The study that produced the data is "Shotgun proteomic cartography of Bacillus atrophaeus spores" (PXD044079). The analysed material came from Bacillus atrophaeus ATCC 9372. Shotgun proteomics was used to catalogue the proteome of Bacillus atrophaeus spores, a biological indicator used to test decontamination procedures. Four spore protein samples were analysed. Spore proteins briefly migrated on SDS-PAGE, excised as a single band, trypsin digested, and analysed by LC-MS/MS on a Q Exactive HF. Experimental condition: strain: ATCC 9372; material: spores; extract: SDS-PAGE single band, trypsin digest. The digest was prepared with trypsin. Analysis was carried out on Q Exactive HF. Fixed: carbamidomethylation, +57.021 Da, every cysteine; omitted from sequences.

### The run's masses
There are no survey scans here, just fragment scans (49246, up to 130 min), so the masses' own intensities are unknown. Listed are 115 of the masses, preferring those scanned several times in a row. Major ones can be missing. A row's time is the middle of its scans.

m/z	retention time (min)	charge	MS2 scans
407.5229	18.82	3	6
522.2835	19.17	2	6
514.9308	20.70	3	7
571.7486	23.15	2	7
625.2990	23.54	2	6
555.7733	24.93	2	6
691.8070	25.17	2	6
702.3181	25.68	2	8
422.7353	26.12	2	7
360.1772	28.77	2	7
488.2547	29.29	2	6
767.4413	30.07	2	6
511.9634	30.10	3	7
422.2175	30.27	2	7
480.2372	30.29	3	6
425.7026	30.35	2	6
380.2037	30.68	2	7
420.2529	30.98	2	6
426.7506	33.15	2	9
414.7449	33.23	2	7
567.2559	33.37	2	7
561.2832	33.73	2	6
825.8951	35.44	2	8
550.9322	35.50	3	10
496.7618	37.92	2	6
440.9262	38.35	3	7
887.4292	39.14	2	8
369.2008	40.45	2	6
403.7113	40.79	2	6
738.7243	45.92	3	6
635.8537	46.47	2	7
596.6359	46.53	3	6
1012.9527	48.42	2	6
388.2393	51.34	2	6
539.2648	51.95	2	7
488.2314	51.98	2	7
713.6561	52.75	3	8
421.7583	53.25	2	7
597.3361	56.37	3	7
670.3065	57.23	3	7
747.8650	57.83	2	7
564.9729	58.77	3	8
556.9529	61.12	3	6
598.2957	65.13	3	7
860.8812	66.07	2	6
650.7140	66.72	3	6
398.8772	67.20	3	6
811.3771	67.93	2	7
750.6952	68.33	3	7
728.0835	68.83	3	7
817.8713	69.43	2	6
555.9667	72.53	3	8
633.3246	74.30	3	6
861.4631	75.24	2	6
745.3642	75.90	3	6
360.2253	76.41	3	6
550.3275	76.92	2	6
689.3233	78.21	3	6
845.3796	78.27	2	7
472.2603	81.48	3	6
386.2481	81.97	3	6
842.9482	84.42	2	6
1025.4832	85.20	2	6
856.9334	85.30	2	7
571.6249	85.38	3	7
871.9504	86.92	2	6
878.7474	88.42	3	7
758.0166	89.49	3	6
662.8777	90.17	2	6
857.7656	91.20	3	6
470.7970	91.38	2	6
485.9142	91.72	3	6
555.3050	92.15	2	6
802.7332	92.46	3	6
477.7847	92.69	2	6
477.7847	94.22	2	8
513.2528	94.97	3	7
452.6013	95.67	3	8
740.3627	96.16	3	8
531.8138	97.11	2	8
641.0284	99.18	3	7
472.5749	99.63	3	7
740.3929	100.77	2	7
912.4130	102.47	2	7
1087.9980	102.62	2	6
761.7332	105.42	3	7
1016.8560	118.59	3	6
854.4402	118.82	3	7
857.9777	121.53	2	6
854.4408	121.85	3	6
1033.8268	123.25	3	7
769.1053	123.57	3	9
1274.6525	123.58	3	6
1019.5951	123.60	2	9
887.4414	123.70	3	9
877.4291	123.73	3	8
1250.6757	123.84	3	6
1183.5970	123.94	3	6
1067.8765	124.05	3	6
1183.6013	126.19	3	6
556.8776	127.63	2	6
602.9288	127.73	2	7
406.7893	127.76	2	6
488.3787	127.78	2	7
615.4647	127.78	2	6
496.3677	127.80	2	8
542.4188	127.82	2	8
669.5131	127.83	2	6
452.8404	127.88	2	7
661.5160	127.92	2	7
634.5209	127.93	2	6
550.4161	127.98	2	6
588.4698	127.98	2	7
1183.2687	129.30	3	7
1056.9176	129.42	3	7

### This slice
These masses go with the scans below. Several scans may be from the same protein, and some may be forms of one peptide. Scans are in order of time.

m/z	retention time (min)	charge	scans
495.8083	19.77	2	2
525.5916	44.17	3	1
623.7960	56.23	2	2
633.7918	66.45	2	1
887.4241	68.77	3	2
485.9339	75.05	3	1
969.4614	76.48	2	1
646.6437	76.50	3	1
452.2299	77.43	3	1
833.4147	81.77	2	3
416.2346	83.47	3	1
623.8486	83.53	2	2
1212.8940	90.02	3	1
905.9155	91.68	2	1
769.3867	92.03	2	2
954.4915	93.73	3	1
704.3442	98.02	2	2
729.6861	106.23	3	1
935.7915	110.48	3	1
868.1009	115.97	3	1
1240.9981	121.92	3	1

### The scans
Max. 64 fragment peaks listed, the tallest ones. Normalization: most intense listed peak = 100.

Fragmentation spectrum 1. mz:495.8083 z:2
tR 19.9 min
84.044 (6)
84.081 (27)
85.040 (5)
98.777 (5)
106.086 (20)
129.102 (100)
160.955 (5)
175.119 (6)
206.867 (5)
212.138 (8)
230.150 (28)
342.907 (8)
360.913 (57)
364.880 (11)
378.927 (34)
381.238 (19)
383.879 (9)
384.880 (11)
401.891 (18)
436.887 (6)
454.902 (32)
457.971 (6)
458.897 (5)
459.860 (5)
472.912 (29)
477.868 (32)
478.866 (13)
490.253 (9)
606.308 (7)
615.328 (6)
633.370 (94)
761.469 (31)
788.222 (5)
Fragment ions: y1 175.119; y5 633.370; y6 761.469; y6^2+ 381.238; b2 230.150; b2-H2O 212.138; Imm-K-NH3 84.081
Peptide call: TKKPTIFR
Probability correct: 90%

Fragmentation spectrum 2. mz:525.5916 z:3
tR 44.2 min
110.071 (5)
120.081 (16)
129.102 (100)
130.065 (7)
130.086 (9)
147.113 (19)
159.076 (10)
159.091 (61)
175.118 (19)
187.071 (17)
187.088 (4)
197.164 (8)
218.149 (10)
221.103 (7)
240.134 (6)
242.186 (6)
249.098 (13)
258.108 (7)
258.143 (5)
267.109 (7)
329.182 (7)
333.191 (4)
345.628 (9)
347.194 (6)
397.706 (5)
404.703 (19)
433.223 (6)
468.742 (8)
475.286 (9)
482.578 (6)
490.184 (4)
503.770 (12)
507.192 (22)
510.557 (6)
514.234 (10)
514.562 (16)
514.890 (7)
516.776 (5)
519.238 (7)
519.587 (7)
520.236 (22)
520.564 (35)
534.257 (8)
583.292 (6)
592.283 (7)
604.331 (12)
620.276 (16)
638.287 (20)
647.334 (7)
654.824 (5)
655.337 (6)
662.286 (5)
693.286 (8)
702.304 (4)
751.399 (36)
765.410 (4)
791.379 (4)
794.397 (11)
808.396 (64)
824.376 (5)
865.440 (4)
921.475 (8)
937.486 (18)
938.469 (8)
Fragment ions: y1 147.113; y2 218.149; y3 347.194; y4 475.286; y5 604.331; y6 751.399; y7 937.486; y11^2+ 654.824; y12^3+ 482.578; b2 267.109; b6 638.287; b7 824.376; y1-H2O 129.102; y1-NH3 130.086; y3-H2O 329.182; y8-H2O^2+ 516.776; b2-H2O 249.098; b5-H2O 507.192; b6-H2O 620.276; precursor-H2O^3+ 519.587; internal FEKE 534.257; Imm-H 110.071; Imm-F 120.081; Imm-W 159.091
Peptide call: EHGSNIWFEKEAK
Probability correct: 99%

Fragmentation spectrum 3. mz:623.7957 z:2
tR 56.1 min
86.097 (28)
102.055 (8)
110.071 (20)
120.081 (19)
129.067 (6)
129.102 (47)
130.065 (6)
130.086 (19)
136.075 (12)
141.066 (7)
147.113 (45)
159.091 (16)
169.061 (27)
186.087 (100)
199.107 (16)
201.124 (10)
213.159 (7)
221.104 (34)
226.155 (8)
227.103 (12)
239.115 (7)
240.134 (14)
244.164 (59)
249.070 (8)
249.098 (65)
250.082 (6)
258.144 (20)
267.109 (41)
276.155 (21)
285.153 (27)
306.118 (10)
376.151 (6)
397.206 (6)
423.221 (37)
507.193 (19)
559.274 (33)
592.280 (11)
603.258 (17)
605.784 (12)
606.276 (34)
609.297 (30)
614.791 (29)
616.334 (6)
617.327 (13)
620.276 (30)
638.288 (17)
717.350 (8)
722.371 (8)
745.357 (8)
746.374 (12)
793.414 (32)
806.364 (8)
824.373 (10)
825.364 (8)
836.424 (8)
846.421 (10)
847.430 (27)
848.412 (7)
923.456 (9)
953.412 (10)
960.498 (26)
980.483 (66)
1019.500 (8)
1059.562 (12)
Against scan 2, the neutral mass is about 328.18 Da lighter. Shared peaks include that scan's b2, b6, b7 and y1. Shifted by that mass: that scan's y5 to 276.155 (y2 here), y6 to 423.221 (y3 here), y7 to 609.297 (y4 here).
Fragment ions: y1 147.113; y2 276.155; y3 423.221; y4 609.297; y6 836.424; y7 923.456; y8 980.483; y9^2+ 559.274; b2 267.109; b6 638.288; b7 824.373; y1-H2O 129.102; y1-NH3 130.086; y2-H2O 258.144; y4-NH3 592.280; b2-H2O 249.098; b3-H2O 306.118; b5-H2O 507.193; b6-H2O 620.276; b7-H2O 806.364; a1 102.055; a2 239.115; precursor-H2O^2+ 614.791; Imm-L/I 86.097; Imm-H 110.071; Imm-F 120.081; Imm-W 159.091
Peptide call: EHGSNIWFEK
Probability correct: 99%

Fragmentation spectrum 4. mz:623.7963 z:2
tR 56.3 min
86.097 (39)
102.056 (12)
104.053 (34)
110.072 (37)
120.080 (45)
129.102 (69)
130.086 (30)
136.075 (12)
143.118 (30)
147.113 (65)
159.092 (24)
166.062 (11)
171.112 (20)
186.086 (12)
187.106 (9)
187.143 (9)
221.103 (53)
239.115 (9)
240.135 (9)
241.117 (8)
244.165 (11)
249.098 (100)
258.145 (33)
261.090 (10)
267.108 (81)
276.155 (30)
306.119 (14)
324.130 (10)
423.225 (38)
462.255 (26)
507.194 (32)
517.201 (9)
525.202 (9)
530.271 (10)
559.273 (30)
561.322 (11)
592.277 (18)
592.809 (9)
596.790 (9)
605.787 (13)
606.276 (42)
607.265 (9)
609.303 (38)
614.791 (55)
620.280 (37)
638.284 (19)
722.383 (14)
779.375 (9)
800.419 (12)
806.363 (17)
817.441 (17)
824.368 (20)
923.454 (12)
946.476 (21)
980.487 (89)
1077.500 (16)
Same precursor as scan 3 and at about the same time. The peaks in common include that scan's b7, y1, y2, y3, y4, y7, y8 and y9^2+.
Fragment ions: y1 147.113; y2 276.155; y3 423.225; y4 609.303; y5 722.383; y7 923.454; y8 980.487; y9^2+ 559.273; b2 267.108; b3 324.130; b5 525.202; b6 638.284; b7 824.368; y1-H2O 129.102; y1-NH3 130.086; y2-H2O 258.145; y4-NH3 592.277; b2-H2O 249.098; b3-H2O 306.119; b5-H2O 507.194; b6-H2O 620.280; b7-H2O 806.363; a1 102.056; a2 239.115; precursor-H2O^2+ 614.791; Imm-L/I 86.097; Imm-H 110.072; Imm-F 120.080; Imm-W 159.092
Peptide call: EHGSNIWFEK
Probability correct: 99%
Another precursor seems to contribute: GLMEQQVSVEK/2 at m/z 624.32, with b2 171.112; y4 462.255; y5 561.322; y7 817.441; y8 946.476

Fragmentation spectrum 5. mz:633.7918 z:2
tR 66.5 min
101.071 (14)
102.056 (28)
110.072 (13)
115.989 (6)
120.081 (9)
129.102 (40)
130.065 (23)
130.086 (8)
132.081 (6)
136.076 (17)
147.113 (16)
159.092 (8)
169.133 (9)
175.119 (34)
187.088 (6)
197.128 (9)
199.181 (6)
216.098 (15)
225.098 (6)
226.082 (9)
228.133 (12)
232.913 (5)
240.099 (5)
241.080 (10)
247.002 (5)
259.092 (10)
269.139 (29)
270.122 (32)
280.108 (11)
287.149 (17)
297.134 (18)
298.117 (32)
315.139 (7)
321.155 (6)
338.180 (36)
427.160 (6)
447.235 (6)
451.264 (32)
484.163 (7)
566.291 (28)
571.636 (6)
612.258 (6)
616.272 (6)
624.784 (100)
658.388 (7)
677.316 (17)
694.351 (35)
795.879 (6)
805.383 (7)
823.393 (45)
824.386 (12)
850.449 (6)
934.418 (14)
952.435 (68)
Fragment ions: y1 175.119; y2 338.180; y3 451.264; y4 566.291; y5 694.351; y6 823.393; y7 952.435; y2-NH3 321.155; y6-H2O 805.383; y7-H2O 934.418; b2-H2O 297.134; b2-NH3 298.117; b3-NH3 427.160; a1 101.071; a2 287.149; precursor-H2O^2+ 624.784; internal EE-H2O 241.080; internal EE 259.092; Imm-E 102.056; Imm-Y 136.076; Imm-W 159.092
Peptide call: QWEEQDIYR
Probability correct: 99%

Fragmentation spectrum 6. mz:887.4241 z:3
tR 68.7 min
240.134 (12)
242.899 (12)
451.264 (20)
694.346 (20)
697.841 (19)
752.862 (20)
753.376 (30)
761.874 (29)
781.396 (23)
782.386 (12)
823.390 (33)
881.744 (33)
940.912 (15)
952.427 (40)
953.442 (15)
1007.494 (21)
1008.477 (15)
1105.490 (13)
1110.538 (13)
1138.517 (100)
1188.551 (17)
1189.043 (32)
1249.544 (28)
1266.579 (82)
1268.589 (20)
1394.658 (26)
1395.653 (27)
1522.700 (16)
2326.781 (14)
Relative to scan 5, this peptide measures about 1393.68 Da heavier. Recurring here: scan 5's y3, y5, y6 and y7.
Fragment ions: y3 451.264; y5 694.346; y6 823.390; y7 952.427; y11 1522.700; y18^2+ 1188.551; b7 781.396; b9 1007.494; b10 1138.517; b11 1266.579; b12 1394.658; b12^2+ 697.841; b13^2+ 761.874; b18^2+ 1105.490; b11-NH3 1249.544; b13-H2O^2+ 752.862; precursor-NH3^3+ 881.744; y18^2+ 13C 1189.043; b12 13C 1395.653
Peptide call: GNLPNREPEMQKQWEEQDIYR
Probability correct: 99%

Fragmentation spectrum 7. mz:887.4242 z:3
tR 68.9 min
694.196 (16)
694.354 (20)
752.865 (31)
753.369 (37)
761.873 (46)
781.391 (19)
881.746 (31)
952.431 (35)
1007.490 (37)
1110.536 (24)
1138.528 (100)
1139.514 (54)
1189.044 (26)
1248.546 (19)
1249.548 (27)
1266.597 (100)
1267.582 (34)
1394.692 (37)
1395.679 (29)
Same precursor as scan 6 and at about the same time. Recurring here: scan 6's b7, b9, b10, b11, b13^2+, y5 and y7.
Fragment ions: y5 694.354; y7 952.431; b7 781.391; b9 1007.490; b10 1138.528; b11 1266.597; b12 1394.692; b13^2+ 761.873; y9-H2O 1248.546; b11-NH3 1249.548; b13-H2O^2+ 752.865; b13-NH3^2+ 753.369; a10 1110.536; precursor-NH3^3+ 881.746
Peptide call: GNLPNREPEMQKQWEEQDIYR
Probability correct: 90%

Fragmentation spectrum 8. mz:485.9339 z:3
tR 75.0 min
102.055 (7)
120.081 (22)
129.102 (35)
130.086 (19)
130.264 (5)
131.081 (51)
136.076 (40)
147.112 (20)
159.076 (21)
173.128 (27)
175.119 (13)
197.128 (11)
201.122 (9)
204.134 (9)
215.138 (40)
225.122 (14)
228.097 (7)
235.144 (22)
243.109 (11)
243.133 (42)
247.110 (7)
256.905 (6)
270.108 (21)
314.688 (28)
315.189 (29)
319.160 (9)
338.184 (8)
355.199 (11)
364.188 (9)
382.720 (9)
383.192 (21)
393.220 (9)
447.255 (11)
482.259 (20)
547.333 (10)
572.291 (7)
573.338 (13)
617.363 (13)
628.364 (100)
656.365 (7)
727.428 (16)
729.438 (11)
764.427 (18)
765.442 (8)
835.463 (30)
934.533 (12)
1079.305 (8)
Fragment ions: y1 147.112; y2 204.134; y3 319.160; y4 447.255; y6 617.363; y7 764.427; y7^2+ 382.720; y8 835.463; y9 934.533; b2 159.076; y1-H2O 129.102; y1-NH3 130.086; b3-H2O 228.097; a2 131.081; internal SIY 364.188; Imm-F 120.081; Imm-Y 136.076
Peptide call: SASIYVAFAVKDGK
Probability correct: 99%

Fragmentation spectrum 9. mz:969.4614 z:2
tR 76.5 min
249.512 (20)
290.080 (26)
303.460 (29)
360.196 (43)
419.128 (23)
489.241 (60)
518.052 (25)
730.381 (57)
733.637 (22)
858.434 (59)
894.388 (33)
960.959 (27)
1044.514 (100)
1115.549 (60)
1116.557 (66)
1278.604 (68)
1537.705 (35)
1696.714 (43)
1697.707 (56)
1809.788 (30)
Fragment ions: y3 360.196; y4 489.241; y6 730.381; y7 858.434; y8 1044.514; y9 1115.549; y10 1278.604; y13 1696.714; y14 1809.788; b7 894.388; precursor-NH3^2+ 960.959; internal CE 290.080; y9 13C 1116.557; y13 13C 1697.707
Peptide call: KLCEEYAWQQIEGQR
Probability correct: 99%

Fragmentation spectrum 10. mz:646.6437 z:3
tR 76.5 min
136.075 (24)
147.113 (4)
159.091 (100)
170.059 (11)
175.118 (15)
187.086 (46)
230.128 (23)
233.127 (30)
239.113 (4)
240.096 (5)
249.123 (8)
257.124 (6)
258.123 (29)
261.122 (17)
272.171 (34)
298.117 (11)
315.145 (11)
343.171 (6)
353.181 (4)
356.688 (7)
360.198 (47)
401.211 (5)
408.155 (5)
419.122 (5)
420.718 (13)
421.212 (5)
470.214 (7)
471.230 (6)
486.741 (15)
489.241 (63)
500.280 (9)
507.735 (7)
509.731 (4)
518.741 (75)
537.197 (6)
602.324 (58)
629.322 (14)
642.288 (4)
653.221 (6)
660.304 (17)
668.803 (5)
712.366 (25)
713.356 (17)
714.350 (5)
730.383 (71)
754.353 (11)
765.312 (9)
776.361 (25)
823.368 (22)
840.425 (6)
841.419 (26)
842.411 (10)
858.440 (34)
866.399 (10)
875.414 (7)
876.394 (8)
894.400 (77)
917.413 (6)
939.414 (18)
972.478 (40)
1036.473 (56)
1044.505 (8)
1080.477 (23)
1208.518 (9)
Same neutral mass as scan 9, in a different charge state and at about the same time. Shared peaks include that scan's b7, y3, y4, y6 and y7.
Fragment ions: y1 175.118; y3 360.198; y4 489.241; y5 602.324; y6 730.383; y7 858.440; b5 660.304; b6 823.368; b7 894.400; b8 1080.477; b10^2+ 668.803; y3-NH3 343.171; y4-H2O 471.230; y6-H2O 712.366; y6-NH3 713.356; y6-H2O^2+ 356.688; y7-H2O 840.425; y7-NH3 841.419; y7-H2O^2+ 420.718; y7-NH3^2+ 421.212; b4-H2O^2+ 257.124; b5-H2O 642.288; b7-H2O 876.394; a7 866.399; internal WQ 315.145; internal CEE 419.122; Imm-Y 136.075; Imm-W 159.091
Peptide call: KLCEEYAWQQIEGQR
Probability correct: 99%
Another precursor seems to contribute: AWPYM[+15.9949]EVEPR/2 at m/z 647.30, with b2 258.123; y2 272.171; y3 401.211; y4 500.280; y5 629.322; y6 776.361; y8 1036.473

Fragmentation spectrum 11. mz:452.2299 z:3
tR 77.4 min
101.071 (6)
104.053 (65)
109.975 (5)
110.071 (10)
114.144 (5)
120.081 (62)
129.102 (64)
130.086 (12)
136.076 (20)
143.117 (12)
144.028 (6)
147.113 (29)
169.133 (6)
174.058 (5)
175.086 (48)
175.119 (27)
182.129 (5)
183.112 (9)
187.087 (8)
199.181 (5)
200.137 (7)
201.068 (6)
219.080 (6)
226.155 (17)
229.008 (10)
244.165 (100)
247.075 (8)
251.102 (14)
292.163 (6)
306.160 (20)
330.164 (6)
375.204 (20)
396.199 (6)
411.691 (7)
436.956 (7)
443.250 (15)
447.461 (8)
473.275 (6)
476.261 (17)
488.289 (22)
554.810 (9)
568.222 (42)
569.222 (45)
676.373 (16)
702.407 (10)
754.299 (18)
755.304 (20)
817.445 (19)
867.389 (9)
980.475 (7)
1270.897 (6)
Fragment ions: y1 147.113; y2 244.165; y3 375.204; y4 488.289; y7 817.445; y8^2+ 473.275; y9^2+ 554.810; b2 247.075; b6 754.299; b7 867.389; b8 980.475; y1-H2O 129.102; y1-NH3 130.086; y2-H2O 226.155; a2 219.080; internal DTL 330.164; internal DTLL 443.250; Imm-M 104.053; Imm-Y 136.076
Peptide call: MDYKDTLLMPK
Probability correct: 99%

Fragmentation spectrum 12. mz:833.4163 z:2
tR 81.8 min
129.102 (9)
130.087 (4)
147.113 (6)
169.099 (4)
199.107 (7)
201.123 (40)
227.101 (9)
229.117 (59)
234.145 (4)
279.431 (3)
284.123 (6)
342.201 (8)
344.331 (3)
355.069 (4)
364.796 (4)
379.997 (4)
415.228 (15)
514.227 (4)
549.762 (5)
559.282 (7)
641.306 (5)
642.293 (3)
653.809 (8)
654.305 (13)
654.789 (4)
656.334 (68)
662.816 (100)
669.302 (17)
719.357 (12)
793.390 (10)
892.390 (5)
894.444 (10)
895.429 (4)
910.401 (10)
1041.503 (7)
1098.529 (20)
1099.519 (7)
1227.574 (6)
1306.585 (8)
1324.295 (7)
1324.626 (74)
Fragment ions: y1 147.113; y4 415.228; y6 559.282; y7 656.334; y8 793.390; y9 894.444; y10 1041.503; y11 1098.529; y11^2+ 549.762; y12 1227.574; y13 1324.626; y13^2+ 662.816; y14^2+ 719.357; b2 229.117; b3 342.201; y1-H2O 129.102; y1-NH3 130.087; y13-H2O^2+ 653.809; y13-NH3^2+ 654.305; a2 201.123; internal PE-CO 199.107; internal PE 227.101; internal PEG 284.123
Peptide call: DLLPEGFTHPGSPNGK
Probability correct: 99%

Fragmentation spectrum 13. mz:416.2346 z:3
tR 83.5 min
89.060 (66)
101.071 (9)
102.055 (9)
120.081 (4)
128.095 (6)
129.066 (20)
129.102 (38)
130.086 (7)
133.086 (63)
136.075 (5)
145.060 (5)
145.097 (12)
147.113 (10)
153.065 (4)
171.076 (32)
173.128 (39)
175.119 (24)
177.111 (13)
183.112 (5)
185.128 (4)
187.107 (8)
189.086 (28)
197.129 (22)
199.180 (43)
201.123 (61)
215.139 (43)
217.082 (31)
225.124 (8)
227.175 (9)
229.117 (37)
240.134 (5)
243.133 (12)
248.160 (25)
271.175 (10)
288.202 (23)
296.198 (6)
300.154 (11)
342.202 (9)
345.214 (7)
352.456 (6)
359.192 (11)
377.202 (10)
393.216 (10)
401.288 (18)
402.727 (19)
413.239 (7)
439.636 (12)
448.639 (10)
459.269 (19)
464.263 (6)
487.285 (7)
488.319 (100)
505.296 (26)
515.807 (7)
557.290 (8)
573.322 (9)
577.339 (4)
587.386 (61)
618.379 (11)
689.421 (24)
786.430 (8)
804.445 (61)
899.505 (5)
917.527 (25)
Fragment ions: y1 147.113; y2 248.160; y3 377.202; y4 505.296; y5 618.379; y6 689.421; y6^2+ 345.214; y7 804.445; y7^2+ 402.727; y8 917.527; y8^2+ 459.269; y9^2+ 515.807; y10^2+ 573.322; b2 217.082; y1-H2O 129.102; y1-NH3 130.086; y3-H2O 359.192; y4-H2O 487.285; y7-H2O 786.430; a2 189.086; internal LDA 300.154; internal LLDA 413.239; Imm-E 102.055
Peptide call: TDLLDAIKETK
Probability correct: 99%
Another precursor seems to contribute: ELVSLLR/2 at m/z 415.26, with y1 175.119; b2 243.133; y2 288.202; b3 342.202; y3 401.288; y4 488.319; y5 587.386

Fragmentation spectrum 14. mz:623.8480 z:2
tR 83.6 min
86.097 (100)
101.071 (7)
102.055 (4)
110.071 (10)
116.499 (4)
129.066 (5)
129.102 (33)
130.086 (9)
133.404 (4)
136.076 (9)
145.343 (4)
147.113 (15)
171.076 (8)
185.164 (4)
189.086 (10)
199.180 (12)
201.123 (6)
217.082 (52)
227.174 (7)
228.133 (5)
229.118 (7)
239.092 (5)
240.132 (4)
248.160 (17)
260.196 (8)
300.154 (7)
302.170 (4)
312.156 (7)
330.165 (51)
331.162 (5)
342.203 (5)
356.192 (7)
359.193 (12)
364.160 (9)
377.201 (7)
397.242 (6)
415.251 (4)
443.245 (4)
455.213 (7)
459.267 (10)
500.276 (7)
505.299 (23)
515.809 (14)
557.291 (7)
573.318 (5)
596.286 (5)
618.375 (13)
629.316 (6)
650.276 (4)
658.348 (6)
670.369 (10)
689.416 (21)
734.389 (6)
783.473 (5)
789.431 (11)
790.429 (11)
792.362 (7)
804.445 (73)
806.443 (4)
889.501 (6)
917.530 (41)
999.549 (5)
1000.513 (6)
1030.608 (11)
The same neutral mass as scan 13, at another charge and at about the same time. Shared peaks include scan 13's y4, y5, y6, y7, y8, y8^2+, y9^2+ and y10^2+.
Fragment ions: y1 147.113; y2 248.160; y3 377.201; y4 505.299; y5 618.375; y6 689.416; y7 804.445; y8 917.530; y8^2+ 459.267; y9 1030.608; y9^2+ 515.809; y10^2+ 573.318; b2 217.082; b3 330.165; b4 443.245; b6 629.316; b9 999.549; b9^2+ 500.276; y1-H2O 129.102; y1-NH3 130.086; y3-H2O 359.193; b3-H2O 312.156; a2 189.086; a3 302.170; a4 415.251; internal LL-CO 199.180; internal DL-CO 201.123; internal LL 227.174; internal DL 229.118; internal LDA 300.154; internal DLL 342.203; Imm-L/I 86.097; Imm-E 102.055
Peptide call: TDLLDAIKETK
Probability correct: 99%

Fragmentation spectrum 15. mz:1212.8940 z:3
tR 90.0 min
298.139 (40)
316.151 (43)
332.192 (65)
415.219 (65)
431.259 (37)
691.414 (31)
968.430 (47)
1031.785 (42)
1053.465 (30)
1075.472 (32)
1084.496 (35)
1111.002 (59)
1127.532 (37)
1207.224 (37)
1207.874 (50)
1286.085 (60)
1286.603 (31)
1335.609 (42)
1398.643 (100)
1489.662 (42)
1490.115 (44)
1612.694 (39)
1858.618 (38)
Fragment ions: y3 332.192; y4 431.259; y6 691.414; y13 1398.643; y29^2+ 1489.662; b3 316.151; b4 415.219; b21^2+ 1084.496; b3-H2O 298.139; b21-H2O^2+ 1075.472; b22-H2O^2+ 1111.002; precursor-NH3^3+ 1207.224
Peptide call: DSLVMLGDHVTTDAGTGCVHTAPGHGEDDFIVGQK
Probability correct: 60%

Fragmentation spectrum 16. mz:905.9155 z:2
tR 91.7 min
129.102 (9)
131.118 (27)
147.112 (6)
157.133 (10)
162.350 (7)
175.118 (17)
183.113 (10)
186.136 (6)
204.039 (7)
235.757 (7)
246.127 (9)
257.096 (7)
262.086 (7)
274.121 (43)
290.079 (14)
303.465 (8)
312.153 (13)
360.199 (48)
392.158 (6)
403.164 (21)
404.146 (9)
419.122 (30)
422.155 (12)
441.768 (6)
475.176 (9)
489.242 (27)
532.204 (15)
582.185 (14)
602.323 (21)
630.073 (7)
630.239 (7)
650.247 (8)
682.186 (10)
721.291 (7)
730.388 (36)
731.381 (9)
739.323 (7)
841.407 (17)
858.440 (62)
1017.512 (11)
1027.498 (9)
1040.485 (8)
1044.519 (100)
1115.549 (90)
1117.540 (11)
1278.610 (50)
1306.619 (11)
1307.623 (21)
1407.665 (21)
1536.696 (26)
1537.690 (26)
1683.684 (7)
Fragment ions: y1 175.118; y3 360.199; y4 489.242; y5 602.323; y6 730.388; y7 858.440; y8 1044.519; y9 1115.549; y10 1278.610; y11 1407.665; y12 1536.696; b2 274.121; b3 403.164; b4 532.204; y7-NH3 841.407; y8-NH3 1027.498; a2 246.127; internal CE-CO 262.086; internal CE 290.079; internal EEY-H2O 404.146; internal CEE 419.122; internal EEY 422.155; internal CEEY 582.185; y12 13C 1537.690
Peptide call: LCEEYAWQQIEGQR with an M+1 precursor
Probability correct: 99%

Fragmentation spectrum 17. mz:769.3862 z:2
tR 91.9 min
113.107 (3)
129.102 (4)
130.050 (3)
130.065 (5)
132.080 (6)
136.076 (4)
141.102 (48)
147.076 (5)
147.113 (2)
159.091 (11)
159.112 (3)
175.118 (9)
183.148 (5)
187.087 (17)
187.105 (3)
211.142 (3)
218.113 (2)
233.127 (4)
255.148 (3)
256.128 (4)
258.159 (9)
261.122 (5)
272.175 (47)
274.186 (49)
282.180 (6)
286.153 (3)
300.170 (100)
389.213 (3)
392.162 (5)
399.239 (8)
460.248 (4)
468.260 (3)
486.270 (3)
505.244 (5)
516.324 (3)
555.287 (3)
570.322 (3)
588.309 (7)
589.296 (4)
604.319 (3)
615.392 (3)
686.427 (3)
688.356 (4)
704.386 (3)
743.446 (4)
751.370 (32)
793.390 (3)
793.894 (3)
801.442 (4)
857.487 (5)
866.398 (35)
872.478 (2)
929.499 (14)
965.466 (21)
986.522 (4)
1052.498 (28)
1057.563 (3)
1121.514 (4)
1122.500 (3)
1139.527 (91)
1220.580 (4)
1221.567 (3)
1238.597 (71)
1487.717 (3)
Fragment ions: y1 175.118; y2 274.186; y3 389.213; y4 460.248; y5 588.309; y6 751.370; y7 866.398; y8 965.466; y9 1052.498; y10 1139.527; y11 1238.597; b2 300.170; b3 399.239; b4 486.270; y10-H2O 1121.514; y10-NH3 1122.500; y11-H2O 1220.580; y11-NH3 1221.567; b4-H2O 468.260; b5-H2O 555.287; a2 272.175; internal VS-CO 159.112; internal VS 187.105; internal WV-CO 258.159; internal WV 286.153; Imm-Y 136.076; Imm-W 159.091
Peptide call: LWVSSVDYQADVR
Probability correct: 99%
Another precursor seems to contribute: IPYMLVVGDQEAENGAVNVRK/3 at m/z 768.07, with y1 147.113; b2 211.142; b4 505.244; y4 516.324; y5 615.392; y6 686.427; y7 743.446; y8 857.487

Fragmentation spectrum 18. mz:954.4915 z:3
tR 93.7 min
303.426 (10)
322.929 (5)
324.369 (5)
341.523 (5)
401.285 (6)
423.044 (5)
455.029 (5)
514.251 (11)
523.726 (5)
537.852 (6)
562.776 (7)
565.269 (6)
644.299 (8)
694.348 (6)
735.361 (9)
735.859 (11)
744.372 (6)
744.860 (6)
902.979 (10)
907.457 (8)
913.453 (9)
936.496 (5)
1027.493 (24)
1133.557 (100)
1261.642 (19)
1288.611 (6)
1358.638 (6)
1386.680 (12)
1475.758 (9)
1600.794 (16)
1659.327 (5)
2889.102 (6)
Fragment ions: y7 907.457; y9 1133.557; y10 1261.642; y12 1475.758; b8 913.453; b9 1027.493; b9^2+ 514.251; b10^2+ 562.776; b11^2+ 644.299; b12 1386.680; b13^2+ 744.372; b14 1600.794; b13-H2O^2+ 735.361; b13-NH3^2+ 735.859
Peptide call: LGVRGDWENPYVTLKPEYEAQQIR
Probability correct: 90%

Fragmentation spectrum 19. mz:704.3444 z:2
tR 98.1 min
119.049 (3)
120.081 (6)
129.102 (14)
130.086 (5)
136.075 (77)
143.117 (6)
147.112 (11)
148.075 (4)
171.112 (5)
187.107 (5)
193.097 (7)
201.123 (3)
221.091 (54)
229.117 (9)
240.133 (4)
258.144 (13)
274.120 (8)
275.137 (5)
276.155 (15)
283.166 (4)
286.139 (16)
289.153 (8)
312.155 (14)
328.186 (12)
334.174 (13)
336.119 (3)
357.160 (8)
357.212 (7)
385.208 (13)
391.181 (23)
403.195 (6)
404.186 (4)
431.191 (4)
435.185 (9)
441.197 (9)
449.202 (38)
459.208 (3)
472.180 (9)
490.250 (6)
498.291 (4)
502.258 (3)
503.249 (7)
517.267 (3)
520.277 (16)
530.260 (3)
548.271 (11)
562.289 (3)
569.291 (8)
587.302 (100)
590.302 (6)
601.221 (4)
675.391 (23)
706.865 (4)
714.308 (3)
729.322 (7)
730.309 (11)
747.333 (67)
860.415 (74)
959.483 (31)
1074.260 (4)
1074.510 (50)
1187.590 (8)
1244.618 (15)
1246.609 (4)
Fragment ions: y1 147.112; y2 276.155; y3 391.181; y4 490.250; y5 587.302; y6 747.333; y7 860.415; y8 959.483; y9 1074.510; y10 1187.590; y11 1244.618; b2 221.091; b3 334.174; b4 449.202; b5 548.271; y1-H2O 129.102; y1-NH3 130.086; y2-H2O 258.144; y5-H2O 569.291; y6-H2O 729.322; y6-NH3 730.309; b4-H2O 431.191; b5-H2O 530.260; a2 193.097; a5 520.277; internal GL-CO 143.117; internal GL 171.112; internal LD-CO 201.123; internal LD 229.117; internal LC 274.120; internal GLD 286.139; internal PVD 312.155; internal LDV 328.186; internal CPV 357.160; internal GLDV 385.208; internal PVDE 441.197; Imm-Y 136.075
Peptide call: YGLDVLCPVDEK
Probability correct: 99%

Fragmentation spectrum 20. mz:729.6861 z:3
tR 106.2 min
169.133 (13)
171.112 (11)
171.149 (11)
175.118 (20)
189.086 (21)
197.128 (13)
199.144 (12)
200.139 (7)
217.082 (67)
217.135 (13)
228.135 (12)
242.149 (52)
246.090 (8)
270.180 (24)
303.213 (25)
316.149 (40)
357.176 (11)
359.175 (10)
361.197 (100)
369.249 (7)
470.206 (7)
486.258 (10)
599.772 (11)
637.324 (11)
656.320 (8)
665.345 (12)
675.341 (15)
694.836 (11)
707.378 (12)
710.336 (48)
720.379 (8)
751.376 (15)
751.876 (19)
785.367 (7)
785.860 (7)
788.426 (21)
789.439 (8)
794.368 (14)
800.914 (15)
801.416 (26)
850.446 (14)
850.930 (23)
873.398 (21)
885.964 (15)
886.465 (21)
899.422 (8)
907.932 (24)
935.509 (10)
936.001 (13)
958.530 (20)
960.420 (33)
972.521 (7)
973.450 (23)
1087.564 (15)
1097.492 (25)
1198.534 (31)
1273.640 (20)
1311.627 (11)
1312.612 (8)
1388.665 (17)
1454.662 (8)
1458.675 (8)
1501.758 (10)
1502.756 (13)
Fragment ions: y1 175.118; y2 361.197; y5 710.336; y6 873.398; y7 960.420; y8 1097.492; y9 1198.534; y9^2+ 599.772; y10 1311.627; y10^2+ 656.320; y11 1458.675; y12^2+ 794.368; y14^2+ 907.932; y15^2+ 973.450; b3 242.149; y12-H2O^2+ 785.367; y12-NH3^2+ 785.860; y14-NH3^2+ 899.422; b5-NH3 470.206; internal NLE 357.176; internal LMN 359.175
Peptide call: GALMNLEFITHSYPHDWR
Probability correct: 99%
Another precursor seems to contribute: SEVVAVVLDGEEGIIEQDKR/3 at m/z 729.05, with b2 217.082; y2 303.213; b3 316.149; b5 486.258; y5 675.341; y6 788.426; y8 958.530; y9 1087.564; y11 1273.640; y12 1388.665

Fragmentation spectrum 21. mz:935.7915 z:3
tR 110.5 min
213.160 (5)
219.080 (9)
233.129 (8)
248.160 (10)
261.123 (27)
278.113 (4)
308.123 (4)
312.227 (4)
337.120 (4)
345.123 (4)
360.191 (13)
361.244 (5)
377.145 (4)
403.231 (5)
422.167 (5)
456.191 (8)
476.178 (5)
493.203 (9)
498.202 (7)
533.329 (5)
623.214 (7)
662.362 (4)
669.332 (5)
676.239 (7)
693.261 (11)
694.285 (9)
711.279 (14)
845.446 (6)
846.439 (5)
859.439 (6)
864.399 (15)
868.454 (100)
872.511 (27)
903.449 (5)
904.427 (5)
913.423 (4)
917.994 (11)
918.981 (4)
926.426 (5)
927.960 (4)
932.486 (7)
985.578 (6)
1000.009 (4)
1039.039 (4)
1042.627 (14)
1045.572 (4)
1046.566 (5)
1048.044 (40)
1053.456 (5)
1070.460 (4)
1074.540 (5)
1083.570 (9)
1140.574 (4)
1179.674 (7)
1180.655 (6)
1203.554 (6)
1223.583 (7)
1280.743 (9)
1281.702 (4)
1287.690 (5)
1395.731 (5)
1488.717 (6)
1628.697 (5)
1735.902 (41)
Fragment ions: y2 248.160; y3 361.244; y5 533.329; y6 662.362; y8 872.511; y9 985.578; y10 1042.627; y11 1179.674; y12 1280.743; y13 1395.731; y16 1735.902; y16^2+ 868.454; y17^2+ 917.994; y19^2+ 1048.044; y20^2+ 1083.570; y21^2+ 1140.574; b2 219.080; b7 711.279; b10 1070.460; y16-H2O^2+ 859.439; y19-H2O^2+ 1039.039; y20-H2O^2+ 1074.540; b4-H2O 345.123; b6-NH3 623.214; b7-H2O 693.261; a3 278.113; internal PY-CO 233.129; internal PY 261.123; internal SGY 308.123; internal PYV 360.191; internal SGYN 422.167
Peptide call: SMSGYNAPYVPGWDTHGLPIETALTK
Probability correct: 99%
Another precursor seems to contribute: VLVVATGALLSPTMIQQK/2 at m/z 935.05, with b2 213.160; b3 312.227; y3 403.231; y8 932.486; y9 1045.572

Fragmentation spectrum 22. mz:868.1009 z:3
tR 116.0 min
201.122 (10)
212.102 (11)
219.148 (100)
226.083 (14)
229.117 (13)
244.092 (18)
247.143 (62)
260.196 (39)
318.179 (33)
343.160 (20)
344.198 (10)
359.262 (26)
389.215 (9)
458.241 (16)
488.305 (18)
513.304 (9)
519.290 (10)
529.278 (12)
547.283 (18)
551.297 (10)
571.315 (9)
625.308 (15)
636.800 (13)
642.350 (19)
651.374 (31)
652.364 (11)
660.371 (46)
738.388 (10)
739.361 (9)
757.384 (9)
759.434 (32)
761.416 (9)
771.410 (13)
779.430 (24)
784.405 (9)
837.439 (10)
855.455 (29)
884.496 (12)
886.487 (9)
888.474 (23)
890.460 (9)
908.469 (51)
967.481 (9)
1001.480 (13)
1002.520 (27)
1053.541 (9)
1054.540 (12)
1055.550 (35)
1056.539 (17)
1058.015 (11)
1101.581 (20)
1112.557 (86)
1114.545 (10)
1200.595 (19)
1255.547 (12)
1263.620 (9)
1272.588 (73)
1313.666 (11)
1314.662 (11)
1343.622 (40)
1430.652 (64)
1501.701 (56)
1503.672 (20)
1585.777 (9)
Fragment ions: y2 260.196; y3 359.262; y4 488.305; y5 651.374; y6 779.430; y7 908.469; y8 1055.550; y9 1112.557; y10 1272.588; y10^2+ 636.800; y11 1343.622; y12 1430.652; y13 1501.701; b2 247.143; b3 318.179; b4 389.215; b6 547.283; b7 660.371; b8 759.434; b9 888.474; b10 1002.520; b11 1101.581; y6-H2O 761.416; y7-H2O 890.460; y10-NH3 1255.547; b5-H2O 458.241; b6-H2O 529.278; b7-H2O 642.350; b14-NH3 1313.666; a2 219.148; a6 519.290; internal VE-CO 201.122; internal EN-H2O 226.083; internal VE 229.117; internal EN 244.092; internal VEN 343.160; b14-NH3 13C 1314.662
Peptide call: FVAASALVENVASACGFEQYEVLK
Probability correct: 99%

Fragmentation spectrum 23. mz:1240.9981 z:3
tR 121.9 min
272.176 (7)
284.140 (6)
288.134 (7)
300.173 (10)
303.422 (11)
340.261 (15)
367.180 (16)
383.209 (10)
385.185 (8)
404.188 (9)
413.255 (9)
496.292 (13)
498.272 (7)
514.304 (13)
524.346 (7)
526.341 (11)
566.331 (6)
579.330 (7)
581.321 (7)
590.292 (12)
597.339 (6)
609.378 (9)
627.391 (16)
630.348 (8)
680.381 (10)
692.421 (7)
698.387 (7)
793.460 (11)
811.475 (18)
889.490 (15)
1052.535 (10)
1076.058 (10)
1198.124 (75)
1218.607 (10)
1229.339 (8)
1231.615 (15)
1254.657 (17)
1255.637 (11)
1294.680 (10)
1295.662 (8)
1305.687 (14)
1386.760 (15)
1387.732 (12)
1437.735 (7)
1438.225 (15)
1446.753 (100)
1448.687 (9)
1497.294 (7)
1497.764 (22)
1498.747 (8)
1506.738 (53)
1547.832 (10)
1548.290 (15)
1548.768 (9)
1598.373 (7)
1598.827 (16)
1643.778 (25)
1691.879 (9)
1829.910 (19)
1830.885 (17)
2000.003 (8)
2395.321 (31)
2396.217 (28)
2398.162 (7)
Fragment ions: y4 404.188; y6 590.292; y9 889.490; y10 1052.535; y12 1294.680; y14 1506.738; y15 1643.778; y17 1829.910; y19 2000.003; y23^2+ 1198.124; y24^2+ 1254.657; y27^2+ 1446.753; y28^2+ 1497.294; b3 340.261; b4 526.341; b5 627.391; y27-H2O^2+ 1437.735; y27-NH3^2+ 1438.225; b5-H2O 609.378; b7-H2O 811.475; internal IW-CO 272.176; internal PW 284.140; internal WT 288.134; internal IW 300.173; internal TPW-H2O 367.180; internal TPW 385.185; internal IIW 413.255; internal PWTI 498.272; internal IIWT 514.304; internal PANLGI 566.331
Peptide call: IIIWTTTPWTIPANLGISVHPDLEYSVISVGGDR
Probability correct: 90%

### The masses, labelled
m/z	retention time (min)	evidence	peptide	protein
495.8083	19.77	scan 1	TKKPTIFR	ileS
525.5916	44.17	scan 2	EHGSNIWFEKEAK	ileS
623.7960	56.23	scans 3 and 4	EHGSNIWFEK	ileS
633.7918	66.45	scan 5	QWEEQDIYR	ileS
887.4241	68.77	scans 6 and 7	GNLPNREPEMQKQWEEQDIYR	ileS
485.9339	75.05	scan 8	SASIYVAFAVKDGK	ileS
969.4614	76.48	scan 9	KLCEEYAWQQIEGQR	ileS
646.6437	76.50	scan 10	KLCEEYAWQQIEGQR	ileS
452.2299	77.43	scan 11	MDYKDTLLMPK	ileS
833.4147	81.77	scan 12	DLLPEGFTHPGSPNGK	ileS
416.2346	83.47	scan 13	TDLLDAIKETK	ileS
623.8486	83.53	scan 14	TDLLDAIKETK	ileS
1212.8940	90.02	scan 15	DSLVMLGDHVTTDAGTGCVHTAPGHGEDDFIVGQK (uncertain)	ileS, if the peptide is right
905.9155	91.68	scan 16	LCEEYAWQQIEGQR with an M+1 precursor	ileS
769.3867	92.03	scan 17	LWVSSVDYQADVR	ileS
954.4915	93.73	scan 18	LGVRGDWENPYVTLKPEYEAQQIR	ileS
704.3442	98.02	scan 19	YGLDVLCPVDEK	ileS
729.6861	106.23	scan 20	GALMNLEFITHSYPHDWR	ileS
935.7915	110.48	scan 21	SMSGYNAPYVPGWDTHGLPIETALTK	ileS
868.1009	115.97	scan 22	FVAASALVENVASACGFEQYEVLK	ileS
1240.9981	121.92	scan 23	IIIWTTTPWTIPANLGISVHPDLEYSVISVGGDR	ileS

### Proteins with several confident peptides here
- Scans 1, 2, 3, 4, 5, 6, 7, 8, 9, 10, 11, 12, 13, 14, 16, 17, 18, 19, 20, 21, 22 and 23: 18 peptides of Isoleucine--tRNA ligase (ileS, A0ABM5LW45). These scans cover residues 1-11, 18-38, 82-107, 123-137, 143-166, 206-219, 228-285, 340-351, 381-406, 420-430, 488-516 and 619-631 of its 920 residues. Scan 15 may belong here too.